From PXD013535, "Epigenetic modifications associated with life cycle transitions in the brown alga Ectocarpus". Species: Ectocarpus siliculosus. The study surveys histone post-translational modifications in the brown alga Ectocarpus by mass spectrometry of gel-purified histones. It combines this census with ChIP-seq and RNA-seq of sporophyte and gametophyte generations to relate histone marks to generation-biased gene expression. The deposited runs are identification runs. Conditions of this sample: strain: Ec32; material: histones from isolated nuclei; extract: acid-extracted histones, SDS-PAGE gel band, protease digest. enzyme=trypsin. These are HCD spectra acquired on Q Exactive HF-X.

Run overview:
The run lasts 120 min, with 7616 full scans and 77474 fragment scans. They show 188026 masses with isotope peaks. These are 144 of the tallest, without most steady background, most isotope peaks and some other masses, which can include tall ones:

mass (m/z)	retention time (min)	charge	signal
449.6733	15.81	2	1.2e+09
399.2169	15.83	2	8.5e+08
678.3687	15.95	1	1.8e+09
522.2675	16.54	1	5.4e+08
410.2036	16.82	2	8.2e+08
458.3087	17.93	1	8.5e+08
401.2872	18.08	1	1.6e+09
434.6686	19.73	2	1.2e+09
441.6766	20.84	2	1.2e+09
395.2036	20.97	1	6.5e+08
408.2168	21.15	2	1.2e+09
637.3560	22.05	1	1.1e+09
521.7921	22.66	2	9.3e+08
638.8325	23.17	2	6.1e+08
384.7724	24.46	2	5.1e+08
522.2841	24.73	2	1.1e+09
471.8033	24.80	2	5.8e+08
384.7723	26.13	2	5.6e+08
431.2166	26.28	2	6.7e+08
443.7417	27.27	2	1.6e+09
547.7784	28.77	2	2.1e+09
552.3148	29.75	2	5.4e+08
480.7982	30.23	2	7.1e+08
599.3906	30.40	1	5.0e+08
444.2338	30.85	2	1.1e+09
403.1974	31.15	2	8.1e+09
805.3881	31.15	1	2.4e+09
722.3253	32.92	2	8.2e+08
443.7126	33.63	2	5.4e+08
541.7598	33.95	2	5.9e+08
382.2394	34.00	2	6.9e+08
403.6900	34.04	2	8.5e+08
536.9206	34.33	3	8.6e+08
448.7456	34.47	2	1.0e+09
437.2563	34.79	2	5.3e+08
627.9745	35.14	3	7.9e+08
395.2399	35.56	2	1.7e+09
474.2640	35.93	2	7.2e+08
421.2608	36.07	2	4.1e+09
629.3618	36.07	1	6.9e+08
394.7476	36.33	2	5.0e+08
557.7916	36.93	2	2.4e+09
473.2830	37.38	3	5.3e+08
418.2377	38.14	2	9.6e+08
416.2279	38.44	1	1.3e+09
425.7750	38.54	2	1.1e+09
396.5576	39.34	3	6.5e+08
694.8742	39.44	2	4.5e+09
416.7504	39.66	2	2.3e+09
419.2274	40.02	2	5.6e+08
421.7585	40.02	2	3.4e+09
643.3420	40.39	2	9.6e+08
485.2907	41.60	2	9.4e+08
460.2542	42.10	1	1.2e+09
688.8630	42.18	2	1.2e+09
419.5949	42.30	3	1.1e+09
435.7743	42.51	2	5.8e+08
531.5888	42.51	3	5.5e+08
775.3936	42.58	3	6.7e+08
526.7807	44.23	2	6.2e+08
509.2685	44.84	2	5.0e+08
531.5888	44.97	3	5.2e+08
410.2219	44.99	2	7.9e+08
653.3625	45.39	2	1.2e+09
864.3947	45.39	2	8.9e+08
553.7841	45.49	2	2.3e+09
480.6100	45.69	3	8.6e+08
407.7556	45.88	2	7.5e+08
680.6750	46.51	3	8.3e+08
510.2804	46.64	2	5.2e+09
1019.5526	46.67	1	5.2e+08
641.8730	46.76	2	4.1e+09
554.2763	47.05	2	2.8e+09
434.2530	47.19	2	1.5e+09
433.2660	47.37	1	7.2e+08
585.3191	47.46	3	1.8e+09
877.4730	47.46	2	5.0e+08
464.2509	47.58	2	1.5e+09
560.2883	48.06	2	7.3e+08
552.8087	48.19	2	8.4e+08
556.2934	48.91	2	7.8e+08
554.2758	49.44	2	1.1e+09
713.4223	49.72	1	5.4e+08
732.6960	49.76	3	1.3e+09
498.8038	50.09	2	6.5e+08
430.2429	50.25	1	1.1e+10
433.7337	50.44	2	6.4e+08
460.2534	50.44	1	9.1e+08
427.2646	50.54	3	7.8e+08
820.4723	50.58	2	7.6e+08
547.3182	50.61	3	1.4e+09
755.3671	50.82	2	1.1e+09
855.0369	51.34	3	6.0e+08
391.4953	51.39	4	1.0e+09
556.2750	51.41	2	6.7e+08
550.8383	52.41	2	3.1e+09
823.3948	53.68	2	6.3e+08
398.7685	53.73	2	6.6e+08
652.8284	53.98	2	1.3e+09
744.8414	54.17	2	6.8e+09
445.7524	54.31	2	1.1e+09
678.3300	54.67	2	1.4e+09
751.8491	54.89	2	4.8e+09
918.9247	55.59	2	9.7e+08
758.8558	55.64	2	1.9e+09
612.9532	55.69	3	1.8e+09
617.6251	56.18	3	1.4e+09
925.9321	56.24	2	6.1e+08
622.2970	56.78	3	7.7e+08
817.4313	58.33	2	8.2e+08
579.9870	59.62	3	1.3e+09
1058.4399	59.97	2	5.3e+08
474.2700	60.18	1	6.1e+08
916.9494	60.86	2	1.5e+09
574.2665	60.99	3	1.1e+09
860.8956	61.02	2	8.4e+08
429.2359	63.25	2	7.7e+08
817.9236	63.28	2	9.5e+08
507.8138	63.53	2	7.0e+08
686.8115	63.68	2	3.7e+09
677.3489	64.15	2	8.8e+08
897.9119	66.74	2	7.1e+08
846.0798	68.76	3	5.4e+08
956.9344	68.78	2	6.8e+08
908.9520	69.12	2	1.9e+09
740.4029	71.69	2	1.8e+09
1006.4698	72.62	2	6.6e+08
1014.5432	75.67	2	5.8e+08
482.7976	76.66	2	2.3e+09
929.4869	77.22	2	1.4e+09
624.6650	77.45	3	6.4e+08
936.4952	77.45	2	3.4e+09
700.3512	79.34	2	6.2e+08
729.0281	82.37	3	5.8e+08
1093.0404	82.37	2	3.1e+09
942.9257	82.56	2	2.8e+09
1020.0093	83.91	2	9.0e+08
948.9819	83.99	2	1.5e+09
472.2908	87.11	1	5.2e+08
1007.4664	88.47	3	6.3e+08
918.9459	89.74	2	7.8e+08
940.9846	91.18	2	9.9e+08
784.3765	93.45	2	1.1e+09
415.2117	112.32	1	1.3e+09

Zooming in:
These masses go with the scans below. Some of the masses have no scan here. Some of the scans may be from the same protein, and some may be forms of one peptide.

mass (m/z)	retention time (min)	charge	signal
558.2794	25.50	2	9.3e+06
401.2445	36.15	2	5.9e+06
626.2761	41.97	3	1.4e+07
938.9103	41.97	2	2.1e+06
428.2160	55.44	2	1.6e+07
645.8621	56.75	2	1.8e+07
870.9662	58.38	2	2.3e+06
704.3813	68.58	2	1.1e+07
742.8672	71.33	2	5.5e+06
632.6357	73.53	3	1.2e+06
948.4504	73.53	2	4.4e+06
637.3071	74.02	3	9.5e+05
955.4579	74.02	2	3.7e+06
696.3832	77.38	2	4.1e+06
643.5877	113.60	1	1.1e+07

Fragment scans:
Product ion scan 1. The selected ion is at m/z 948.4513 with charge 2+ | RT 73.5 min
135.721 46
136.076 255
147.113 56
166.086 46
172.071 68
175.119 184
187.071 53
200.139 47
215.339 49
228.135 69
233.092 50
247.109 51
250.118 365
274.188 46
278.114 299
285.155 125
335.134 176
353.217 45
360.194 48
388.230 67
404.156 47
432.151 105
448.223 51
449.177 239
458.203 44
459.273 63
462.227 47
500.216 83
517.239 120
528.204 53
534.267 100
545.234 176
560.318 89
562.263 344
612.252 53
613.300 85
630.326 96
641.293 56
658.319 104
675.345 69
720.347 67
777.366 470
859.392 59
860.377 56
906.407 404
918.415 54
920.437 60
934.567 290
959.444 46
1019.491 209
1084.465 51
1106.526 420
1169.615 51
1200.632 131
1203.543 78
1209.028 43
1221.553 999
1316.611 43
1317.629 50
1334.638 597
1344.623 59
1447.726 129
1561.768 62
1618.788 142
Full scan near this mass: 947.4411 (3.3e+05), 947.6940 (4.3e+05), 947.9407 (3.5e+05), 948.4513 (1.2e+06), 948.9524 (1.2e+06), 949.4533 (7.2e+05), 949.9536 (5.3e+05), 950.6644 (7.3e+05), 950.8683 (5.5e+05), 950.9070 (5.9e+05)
Leading candidate: NYGNLIDSLEGC[Carbamidomethyl]TANVR [99%]
Fragment annotation: imm(Y) at 136.076; int. GN at 172.071; y1 at 175.119; int. EG at 187.071; int. NL-CO at 200.139; int. NL at 228.135; a2 at 250.118; y2 at 274.188; b2 at 278.114; int. GNL at 285.155; b3 at 335.134; y3 at 388.230; b4-NH3 at 432.151; int. YGNL at 448.223; b4 at 449.177; y4 at 459.273; a5 at 534.267; b5-NH3 at 545.234; y5 at 560.318; b5 at 562.263; b6-NH3 at 658.319; b6 at 675.345; y6 at 720.347; y7 at 777.366; b8-H2O at 859.392; b8-NH3 at 860.377; y8 at 906.407; y9 at 1019.491; y10 at 1106.526; y11-H2O at 1203.543; y11 at 1221.553; y12 at 1334.638; y13 at 1447.726; y14 at 1561.768; y15 at 1618.788

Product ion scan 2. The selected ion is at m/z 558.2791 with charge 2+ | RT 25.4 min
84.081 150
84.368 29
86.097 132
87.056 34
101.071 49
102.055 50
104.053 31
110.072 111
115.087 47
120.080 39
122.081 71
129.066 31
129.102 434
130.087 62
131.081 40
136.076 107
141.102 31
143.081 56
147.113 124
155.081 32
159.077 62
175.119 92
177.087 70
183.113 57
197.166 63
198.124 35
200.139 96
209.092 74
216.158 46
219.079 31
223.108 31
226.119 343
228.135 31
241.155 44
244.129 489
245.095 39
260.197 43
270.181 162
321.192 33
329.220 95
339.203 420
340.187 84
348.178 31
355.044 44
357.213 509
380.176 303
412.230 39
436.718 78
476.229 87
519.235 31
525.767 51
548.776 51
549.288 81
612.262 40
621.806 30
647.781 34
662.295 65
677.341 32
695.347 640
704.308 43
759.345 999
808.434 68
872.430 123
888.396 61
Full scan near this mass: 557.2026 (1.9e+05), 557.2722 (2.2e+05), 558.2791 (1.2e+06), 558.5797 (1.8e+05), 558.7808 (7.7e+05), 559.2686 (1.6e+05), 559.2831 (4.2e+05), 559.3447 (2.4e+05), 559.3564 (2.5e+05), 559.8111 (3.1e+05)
Leading candidate: DKLPGEPM[Oxidation]GR [99%]
Fragment annotation: imm(K-NH3) at 84.081; imm(L/I) at 86.097; imm(E) at 102.055; imm(M) at 104.053; int. PG at 155.081; y1 at 175.119; b2-H2O at 226.119; b2 at 244.129; int. PM[Oxidation] at 245.095; a3 at 329.220; b3-H2O at 339.203; b3-NH3 at 340.187; y7-CH4SO++ at 348.178; b3 at 357.213; y7++ at 380.176; y4-CH4SO at 412.230; y8++ at 436.718; y4 at 476.229; y6 at 662.295; y7-CH4SO at 695.347; y7 at 759.345; y8-CH4SO at 808.434; y8 at 872.430

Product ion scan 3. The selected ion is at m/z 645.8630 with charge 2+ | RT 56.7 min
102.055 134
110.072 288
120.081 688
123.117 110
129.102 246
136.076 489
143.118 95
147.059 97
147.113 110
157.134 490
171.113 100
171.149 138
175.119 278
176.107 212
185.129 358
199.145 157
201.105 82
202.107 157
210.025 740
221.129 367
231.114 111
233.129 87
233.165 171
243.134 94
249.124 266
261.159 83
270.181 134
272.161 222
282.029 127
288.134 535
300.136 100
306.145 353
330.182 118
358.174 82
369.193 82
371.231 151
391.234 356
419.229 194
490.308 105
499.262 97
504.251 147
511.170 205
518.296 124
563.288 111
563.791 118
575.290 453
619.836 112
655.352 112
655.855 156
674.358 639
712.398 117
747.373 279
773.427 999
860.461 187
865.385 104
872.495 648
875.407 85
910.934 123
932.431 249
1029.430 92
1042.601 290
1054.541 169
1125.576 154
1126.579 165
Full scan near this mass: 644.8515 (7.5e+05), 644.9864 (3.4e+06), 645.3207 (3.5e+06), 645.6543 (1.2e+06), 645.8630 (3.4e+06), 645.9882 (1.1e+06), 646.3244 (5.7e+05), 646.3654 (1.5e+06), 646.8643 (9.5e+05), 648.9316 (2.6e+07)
Leading candidate: FTGLVVVANTNR [99%]
Fragment annotation: imm(F) at 120.081; int. GL-CO at 143.118; int. GL at 171.113; int. VV-CO at 171.149; y1 at 175.119; int. VV at 199.145; a2 at 221.129; b2-H2O at 231.114; b2 at 249.124; int. GLV at 270.181; int. TGL at 272.161; b3-H2O at 288.134; b3 at 306.145; int. TGLV at 371.231; a4 at 391.234; b4 at 419.229; y4 at 504.251; b5 at 518.296; y5 at 575.290; y6 at 674.358; y7 at 773.427; y8 at 872.495; y10 at 1042.601

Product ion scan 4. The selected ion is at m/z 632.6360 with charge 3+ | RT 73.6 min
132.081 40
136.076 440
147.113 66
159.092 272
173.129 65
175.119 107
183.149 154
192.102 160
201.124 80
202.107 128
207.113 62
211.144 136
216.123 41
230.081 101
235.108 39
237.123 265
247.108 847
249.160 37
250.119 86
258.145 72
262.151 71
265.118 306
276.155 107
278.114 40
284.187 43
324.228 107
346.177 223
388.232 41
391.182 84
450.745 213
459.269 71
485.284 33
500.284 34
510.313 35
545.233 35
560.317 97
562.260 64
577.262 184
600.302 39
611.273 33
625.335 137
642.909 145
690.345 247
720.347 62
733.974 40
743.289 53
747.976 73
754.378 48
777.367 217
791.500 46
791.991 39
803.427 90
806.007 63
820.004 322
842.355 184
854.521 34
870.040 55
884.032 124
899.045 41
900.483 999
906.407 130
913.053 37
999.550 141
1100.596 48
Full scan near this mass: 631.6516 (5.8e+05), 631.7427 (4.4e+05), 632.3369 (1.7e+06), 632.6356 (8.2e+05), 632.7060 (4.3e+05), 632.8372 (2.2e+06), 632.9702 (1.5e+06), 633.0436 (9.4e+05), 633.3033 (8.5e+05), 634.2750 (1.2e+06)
Same neutral mass as scan 1, at another charge and at about the same time. The peaks in common include that scan's b5, y1, y3, y4, y5, y6, y7 and y8.
Leading candidate: NYGNLIDSLEGC[Carbamidomethyl]TANVR [99%]
Fragment annotation: imm(Y) at 136.076; y1 at 175.119; a2 at 250.119; b2 at 278.114; y3 at 388.232; y4 at 459.269; b5-NH3 at 545.233; y5 at 560.317; b5 at 562.260; y11++ at 611.273; y6 at 720.347; y7 at 777.367; y8 at 906.407
Apparently also in the isolation window: YTVPILWDEK/2 at m/z 632.34, with y1 at 147.113; b2 at 265.118; y2 at 276.155; y3 at 391.182; y4 at 577.262; y5 at 690.345; y6 at 803.427; y7 at 900.483; y8 at 999.550; y9 at 1100.596

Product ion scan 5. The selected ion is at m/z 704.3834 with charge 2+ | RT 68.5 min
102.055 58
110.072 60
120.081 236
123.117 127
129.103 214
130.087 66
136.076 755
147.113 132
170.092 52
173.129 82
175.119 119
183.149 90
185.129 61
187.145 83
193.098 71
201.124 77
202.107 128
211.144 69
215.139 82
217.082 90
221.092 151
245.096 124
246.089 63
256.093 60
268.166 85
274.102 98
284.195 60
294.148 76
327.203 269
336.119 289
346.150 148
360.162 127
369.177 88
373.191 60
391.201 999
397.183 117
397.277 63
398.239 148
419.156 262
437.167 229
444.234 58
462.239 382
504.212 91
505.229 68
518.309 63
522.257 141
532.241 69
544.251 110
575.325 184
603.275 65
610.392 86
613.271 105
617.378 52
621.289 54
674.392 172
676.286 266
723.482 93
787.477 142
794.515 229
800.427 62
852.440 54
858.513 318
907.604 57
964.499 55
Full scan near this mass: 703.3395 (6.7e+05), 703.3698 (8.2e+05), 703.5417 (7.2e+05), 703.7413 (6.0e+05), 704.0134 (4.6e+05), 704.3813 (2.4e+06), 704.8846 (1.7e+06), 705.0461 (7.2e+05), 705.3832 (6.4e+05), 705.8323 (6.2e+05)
Leading candidate: YGDTIALVIAPM[Oxidation]K [99%]
Fragment annotation: y1-H2O at 129.103; y1-NH3 at 130.087; imm(Y) at 136.076; y1 at 147.113; int. IA at 185.129; int. TI-CO at 187.145; a2 at 193.098; int. TI at 215.139; int. DT at 217.082; b2 at 221.092; int. PM[Oxidation] at 245.096; int. GDT-H2O at 256.093; int. GDT at 274.102; int. ALV at 284.195; y2 at 294.148; y3-CH4SO at 327.203; b3 at 336.119; y3-H2O at 373.191; y3 at 391.201; y4-CH4SO at 398.239; b4-H2O at 419.156; b4 at 437.167; y4 at 462.239; b5-H2O at 532.241; y5 at 575.325; b6-H2O at 603.275; y6-CH4SO at 610.392; b6 at 621.289; y6 at 674.392; y7-CH4SO at 723.482; y7 at 787.477; y8-CH4SO at 794.515; y8 at 858.513; y9-CH4SO at 907.604

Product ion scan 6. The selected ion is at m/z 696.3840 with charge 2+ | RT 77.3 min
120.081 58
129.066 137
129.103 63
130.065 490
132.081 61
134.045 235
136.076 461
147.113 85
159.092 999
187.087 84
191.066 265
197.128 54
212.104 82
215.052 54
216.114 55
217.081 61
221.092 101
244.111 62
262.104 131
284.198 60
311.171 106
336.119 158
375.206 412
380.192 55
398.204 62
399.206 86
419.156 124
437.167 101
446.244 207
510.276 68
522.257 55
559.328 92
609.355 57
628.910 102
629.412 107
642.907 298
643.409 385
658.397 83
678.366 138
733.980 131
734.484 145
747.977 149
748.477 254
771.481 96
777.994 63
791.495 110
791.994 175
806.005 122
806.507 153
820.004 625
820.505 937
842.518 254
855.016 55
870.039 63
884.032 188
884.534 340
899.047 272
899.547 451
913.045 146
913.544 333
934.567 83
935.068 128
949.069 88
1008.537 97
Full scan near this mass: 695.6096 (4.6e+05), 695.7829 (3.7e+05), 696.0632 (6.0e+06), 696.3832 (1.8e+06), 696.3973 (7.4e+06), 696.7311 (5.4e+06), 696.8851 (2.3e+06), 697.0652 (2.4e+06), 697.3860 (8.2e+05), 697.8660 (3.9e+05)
Against scan 5, the neutral mass is about 16.00 Da lighter. The peaks in common include scan 5's b2, b3, b4 and y1. Shifted by that mass: scan 5's y3 to 375.206, y4 to 446.244, y5 to 559.328, y6 to 658.397, y7 to 771.481.
Leading candidate: YGDTIALVIAPMK [99%]
Fragment annotation: y1-H2O at 129.103; imm(Y) at 136.076; y1 at 147.113; b2 at 221.092; b3 at 336.119; y3 at 375.206; b4-H2O at 419.156; b4 at 437.167; y4 at 446.244; y5 at 559.328; y6 at 658.397; y7 at 771.481; y8 at 842.518

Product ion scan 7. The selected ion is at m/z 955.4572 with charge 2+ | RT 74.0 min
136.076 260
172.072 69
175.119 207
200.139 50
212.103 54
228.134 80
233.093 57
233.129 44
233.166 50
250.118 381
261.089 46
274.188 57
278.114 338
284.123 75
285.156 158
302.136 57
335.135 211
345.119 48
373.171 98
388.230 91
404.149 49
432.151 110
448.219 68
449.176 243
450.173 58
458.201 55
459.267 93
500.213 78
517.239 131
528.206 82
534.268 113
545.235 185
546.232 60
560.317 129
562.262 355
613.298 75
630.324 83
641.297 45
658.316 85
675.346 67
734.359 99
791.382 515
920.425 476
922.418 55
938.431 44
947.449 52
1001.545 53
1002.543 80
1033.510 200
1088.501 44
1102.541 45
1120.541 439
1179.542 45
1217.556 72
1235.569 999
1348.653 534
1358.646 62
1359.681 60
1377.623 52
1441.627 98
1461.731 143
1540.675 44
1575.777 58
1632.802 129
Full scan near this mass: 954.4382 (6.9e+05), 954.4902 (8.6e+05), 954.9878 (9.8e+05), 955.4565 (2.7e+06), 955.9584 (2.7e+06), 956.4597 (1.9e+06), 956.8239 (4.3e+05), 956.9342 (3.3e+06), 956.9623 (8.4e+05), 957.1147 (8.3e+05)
Relative to scan 1, this peptide measures about 14.01 Da heavier. Shared peaks include that scan's b4, b5, b6, y1, y2, y3, y4 and y5. Shifted by that mass: scan 1's y6 to 734.359, y7 to 791.382, y8 to 920.425, y9 to 1033.510, y10 to 1120.541.
Leading candidate: NYGNLIDSLEGC[Propionamide]TANVR [90%]
Fragment annotation: imm(Y) at 136.076; int. GN at 172.072; y1 at 175.119; int. NL-CO at 200.139; int. NL at 228.134; a2 at 250.118; b2-NH3 at 261.089; y2 at 274.188; b2 at 278.114; int. GNL at 285.156; b3 at 335.135; y3 at 388.230; b4-NH3 at 432.151; int. YGNL at 448.219; b4 at 449.176; y4 at 459.267; a5 at 534.268; b5-NH3 at 545.235; y5 at 560.317; b5 at 562.262; b6-NH3 at 658.316; b6 at 675.346; y6 at 734.359; y7 at 791.382; y8 at 920.425; y9 at 1033.510; y10-H2O at 1102.541; y10 at 1120.541; y11-H2O at 1217.556; y11 at 1235.569; y12 at 1348.653; y13 at 1461.731; y14 at 1575.777; y15 at 1632.802

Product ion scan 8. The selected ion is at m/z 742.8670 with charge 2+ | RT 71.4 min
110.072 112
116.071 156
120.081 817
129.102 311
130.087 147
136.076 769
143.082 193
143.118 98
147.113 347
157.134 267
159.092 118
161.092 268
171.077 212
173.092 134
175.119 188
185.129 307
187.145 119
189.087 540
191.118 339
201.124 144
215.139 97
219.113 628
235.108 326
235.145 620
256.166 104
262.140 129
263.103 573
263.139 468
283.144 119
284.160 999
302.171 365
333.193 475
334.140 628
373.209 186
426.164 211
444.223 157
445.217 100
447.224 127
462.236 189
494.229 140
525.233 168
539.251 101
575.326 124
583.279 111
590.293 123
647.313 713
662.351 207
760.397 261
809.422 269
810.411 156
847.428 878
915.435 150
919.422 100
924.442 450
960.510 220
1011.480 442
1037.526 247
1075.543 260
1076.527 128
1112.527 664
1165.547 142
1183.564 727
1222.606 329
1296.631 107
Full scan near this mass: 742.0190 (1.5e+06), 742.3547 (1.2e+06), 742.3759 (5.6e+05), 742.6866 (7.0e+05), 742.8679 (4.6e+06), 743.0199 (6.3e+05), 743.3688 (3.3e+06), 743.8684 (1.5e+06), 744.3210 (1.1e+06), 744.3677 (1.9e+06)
Leading candidate: STIATSDFSLEWK [99%]
Fragment annotation: imm(F) at 120.081; y1-H2O at 129.102; y1-NH3 at 130.087; y1 at 147.113; int. IA-CO at 157.134; imm(W) at 159.092; a2 at 161.092; b2-H2O at 171.077; int. AT at 173.092; int. IA at 185.129; int. TI-CO at 187.145; b2 at 189.087; int. SL at 201.124; int. TI at 215.139; int. FS at 235.108; int. DF at 263.103; b3-H2O at 284.160; b3 at 302.171; y2 at 333.193; b4 at 373.209; y3-H2O at 444.223; y3 at 462.236; y4 at 575.326; y10-H2O++ at 583.279; y5 at 662.351; y6 at 809.422; y7 at 924.442; y8 at 1011.480; y9 at 1112.527; y10-H2O at 1165.547; y10 at 1183.564

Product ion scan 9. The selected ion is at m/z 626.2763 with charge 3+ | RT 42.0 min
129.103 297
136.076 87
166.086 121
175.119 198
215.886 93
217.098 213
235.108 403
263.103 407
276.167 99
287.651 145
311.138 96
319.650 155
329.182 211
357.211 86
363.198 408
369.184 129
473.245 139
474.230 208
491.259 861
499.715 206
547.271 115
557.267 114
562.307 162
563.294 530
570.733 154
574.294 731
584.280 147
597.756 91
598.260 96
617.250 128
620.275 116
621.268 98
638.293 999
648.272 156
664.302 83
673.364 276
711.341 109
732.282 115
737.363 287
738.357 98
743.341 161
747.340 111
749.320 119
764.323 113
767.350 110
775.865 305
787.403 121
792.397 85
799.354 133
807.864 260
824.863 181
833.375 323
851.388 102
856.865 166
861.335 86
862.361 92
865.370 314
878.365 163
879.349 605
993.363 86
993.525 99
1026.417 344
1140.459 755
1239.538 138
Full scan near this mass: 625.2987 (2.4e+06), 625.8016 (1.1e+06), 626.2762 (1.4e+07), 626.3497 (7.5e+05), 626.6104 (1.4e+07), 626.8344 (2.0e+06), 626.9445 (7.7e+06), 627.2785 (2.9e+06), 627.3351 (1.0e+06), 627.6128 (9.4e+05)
Leading candidate: FDETRDDFNVM[Oxidation]QSTR [99%]
Fragment annotation: y1 at 175.119; a2 at 235.108; b2 at 263.103; y2 at 276.167; y5-CH4SO++ at 287.651; y5-NH3++ at 311.138; y5++ at 319.650; y3 at 363.198; y6++ at 369.184; y4-H2O at 473.245; y4-NH3 at 474.230; y4 at 491.259; b9++ at 570.733; y5-CH4SO at 574.294; y5-NH3 at 621.268; y5 at 638.293; y6-CH4SO at 673.364; y12-CH4SO++ at 711.341; y6 at 737.363; y12++ at 743.341; b6 at 764.323; y13-CH4SO++ at 775.865; y7-CH4SO at 787.403; y13-NH3++ at 799.354; y13++ at 807.864; y14-CH4SO++ at 833.375; y14-NH3++ at 856.865; b7-H2O at 861.335; y14++ at 865.370; b7 at 879.349; b8 at 1026.417; b9 at 1140.459; b10 at 1239.538

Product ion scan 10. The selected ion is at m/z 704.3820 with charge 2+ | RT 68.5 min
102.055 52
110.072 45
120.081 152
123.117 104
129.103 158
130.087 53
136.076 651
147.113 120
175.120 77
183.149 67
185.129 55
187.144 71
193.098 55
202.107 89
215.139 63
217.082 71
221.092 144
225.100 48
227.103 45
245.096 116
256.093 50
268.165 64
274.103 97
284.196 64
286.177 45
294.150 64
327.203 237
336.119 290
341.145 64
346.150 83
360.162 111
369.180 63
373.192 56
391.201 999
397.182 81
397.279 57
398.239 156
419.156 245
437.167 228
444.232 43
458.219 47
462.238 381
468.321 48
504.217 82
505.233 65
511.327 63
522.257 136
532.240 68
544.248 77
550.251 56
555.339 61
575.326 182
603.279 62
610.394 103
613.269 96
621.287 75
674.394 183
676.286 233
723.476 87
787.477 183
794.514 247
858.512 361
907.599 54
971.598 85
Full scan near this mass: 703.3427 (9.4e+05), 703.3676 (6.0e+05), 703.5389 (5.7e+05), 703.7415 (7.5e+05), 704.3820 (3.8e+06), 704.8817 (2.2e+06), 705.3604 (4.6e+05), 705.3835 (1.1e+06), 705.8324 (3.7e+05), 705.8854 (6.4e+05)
Same precursor as scan 5 and at about the same time. Recurring here: that scan's y1, y2, y3, y4, y5, y6, y7 and y8.
Leading candidate: YGDTIALVIAPM[Oxidation]K [99%]
Fragment annotation: y1-H2O at 129.103; y1-NH3 at 130.087; imm(Y) at 136.076; y1 at 147.113; int. IA at 185.129; int. TI-CO at 187.144; a2 at 193.098; int. TI at 215.139; int. DT at 217.082; b2 at 221.092; int. PM[Oxidation] at 245.096; int. GDT-H2O at 256.093; int. TIA-H2O at 268.165; int. GDT at 274.103; int. ALV at 284.196; int. TIA at 286.177; y2 at 294.150; y3-CH4SO at 327.203; b3 at 336.119; y3-H2O at 373.192; y3 at 391.201; int. IALV at 397.279; y4-CH4SO at 398.239; b4-H2O at 419.156; b4 at 437.167; y4 at 462.238; y5-CH4SO at 511.327; a5 at 522.257; b5-H2O at 532.240; b5 at 550.251; y5 at 575.326; b6-H2O at 603.279; y6-CH4SO at 610.394; b6 at 621.287; y6 at 674.394; y7-CH4SO at 723.476; y7 at 787.477; y8-CH4SO at 794.514; y8 at 858.512; y9-CH4SO at 907.599; y9 at 971.598

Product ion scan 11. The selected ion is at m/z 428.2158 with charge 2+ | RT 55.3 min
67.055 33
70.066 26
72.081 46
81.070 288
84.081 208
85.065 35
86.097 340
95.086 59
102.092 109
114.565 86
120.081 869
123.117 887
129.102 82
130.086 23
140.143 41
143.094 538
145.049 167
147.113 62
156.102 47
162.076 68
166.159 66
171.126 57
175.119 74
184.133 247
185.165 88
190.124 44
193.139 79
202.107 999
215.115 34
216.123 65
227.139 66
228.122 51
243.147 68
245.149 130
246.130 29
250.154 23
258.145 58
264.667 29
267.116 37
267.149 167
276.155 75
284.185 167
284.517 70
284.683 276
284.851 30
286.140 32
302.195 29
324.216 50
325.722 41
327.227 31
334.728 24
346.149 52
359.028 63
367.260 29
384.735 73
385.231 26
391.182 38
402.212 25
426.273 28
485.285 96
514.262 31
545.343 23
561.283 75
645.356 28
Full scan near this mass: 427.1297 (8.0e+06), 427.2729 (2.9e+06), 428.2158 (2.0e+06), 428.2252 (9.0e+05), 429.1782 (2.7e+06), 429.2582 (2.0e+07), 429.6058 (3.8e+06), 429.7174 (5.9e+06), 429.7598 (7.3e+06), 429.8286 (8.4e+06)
Leading candidate: FFGIDEK [95%]
Fragment annotation: imm(K-NH3) at 84.081; imm(L/I) at 86.097; imm(F) at 120.081; y1-H2O at 129.102; y1-NH3 at 130.086; y1 at 147.113; y2-H2O at 258.145; a2 at 267.149; y2 at 276.155; int. GID at 286.140; y3 at 391.182; y5 at 561.283

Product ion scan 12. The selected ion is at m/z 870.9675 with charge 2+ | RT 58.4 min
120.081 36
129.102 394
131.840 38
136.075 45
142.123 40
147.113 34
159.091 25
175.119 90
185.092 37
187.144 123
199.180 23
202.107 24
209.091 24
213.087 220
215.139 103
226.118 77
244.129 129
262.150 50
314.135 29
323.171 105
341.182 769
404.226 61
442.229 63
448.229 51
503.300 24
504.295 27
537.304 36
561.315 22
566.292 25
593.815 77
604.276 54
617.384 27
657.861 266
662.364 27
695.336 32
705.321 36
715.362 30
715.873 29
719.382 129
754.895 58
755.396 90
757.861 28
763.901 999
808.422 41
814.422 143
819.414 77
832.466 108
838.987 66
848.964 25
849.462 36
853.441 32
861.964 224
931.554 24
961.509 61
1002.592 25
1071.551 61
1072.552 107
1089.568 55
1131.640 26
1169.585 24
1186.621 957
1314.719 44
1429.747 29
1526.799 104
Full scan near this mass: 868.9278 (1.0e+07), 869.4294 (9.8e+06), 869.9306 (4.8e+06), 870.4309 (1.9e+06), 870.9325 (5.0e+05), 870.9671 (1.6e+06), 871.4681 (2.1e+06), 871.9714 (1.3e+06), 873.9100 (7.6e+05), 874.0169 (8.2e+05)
Leading candidate: LTPDKPQELGTLWSR [99%]
Fragment annotation: imm(W) at 159.091; y1 at 175.119; int. PD-CO at 185.092; a2 at 187.144; int. PD at 213.087; b2 at 215.139; int. PQ at 226.118; int. DK at 244.129; y2 at 262.150; int. TPD at 314.135; int. PDK at 341.182; int. TPDK at 442.229; y3 at 448.229; b5-H2O at 537.304; y4 at 561.315; int. PDKPQ at 566.292; y10++ at 593.815; y11++ at 657.861; y5 at 662.364; int. PDKPQE at 695.336; y6 at 719.382; y13-H2O++ at 754.895; y13-NH3++ at 755.396; y13++ at 763.901; y14++ at 814.422; y7 at 832.466; prec-H2O++ at 861.964; y8 at 961.509; y9-H2O at 1071.551; y9-NH3 at 1072.552; y9 at 1089.568; y10-NH3 at 1169.585; y10 at 1186.621; y11 at 1314.719; y12 at 1429.747; y13 at 1526.799

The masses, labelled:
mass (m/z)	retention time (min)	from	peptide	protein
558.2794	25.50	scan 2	DKLPGEPM[Oxidation]GR	L-type lectin-like domain-containing protein (D7FTE2)
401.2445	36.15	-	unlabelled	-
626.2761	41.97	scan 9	FDETRDDFNVM[Oxidation]QSTR	L-type lectin-like domain-containing protein (D7FTE2)
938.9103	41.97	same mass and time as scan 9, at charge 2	FDETRDDFNVM[Oxidation]QSTR	L-type lectin-like domain-containing protein (D7FTE2)
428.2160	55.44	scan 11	FFGIDEK	L-type lectin-like domain-containing protein (D7FTE2)
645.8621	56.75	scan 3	FTGLVVVANTNR	L-type lectin-like domain-containing protein (D7FTE2)
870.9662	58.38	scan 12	LTPDKPQELGTLWSR	L-type lectin-like domain-containing protein (D7FTE2)
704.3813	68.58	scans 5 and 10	YGDTIALVIAPM[Oxidation]K	L-type lectin-like domain-containing protein (D7FTE2)
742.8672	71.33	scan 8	STIATSDFSLEWK	L-type lectin-like domain-containing protein (D7FTE2)
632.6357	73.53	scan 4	NYGNLIDSLEGC[Carbamidomethyl]TANVR	L-type lectin-like domain-containing protein (D7FTE2)
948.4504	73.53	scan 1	NYGNLIDSLEGC[Carbamidomethyl]TANVR	L-type lectin-like domain-containing protein (D7FTE2)
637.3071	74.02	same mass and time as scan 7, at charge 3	NYGNLIDSLEGC[Propionamide]TANVR	L-type lectin-like domain-containing protein (D7FTE2)
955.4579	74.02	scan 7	NYGNLIDSLEGC[Propionamide]TANVR	L-type lectin-like domain-containing protein (D7FTE2)
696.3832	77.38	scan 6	YGDTIALVIAPMK	L-type lectin-like domain-containing protein (D7FTE2)
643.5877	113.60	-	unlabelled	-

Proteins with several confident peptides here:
- Scans 1, 2, 3, 4, 5, 6, 7, 8, 9, 10, 11 and 12: 8 peptides of L-type lectin-like domain-containing protein (Esi_0025_0050, D7FTE2). These scans cover residues 80-107, 118-130, 139-157, 163-172 and 186-217 of its 431 residues.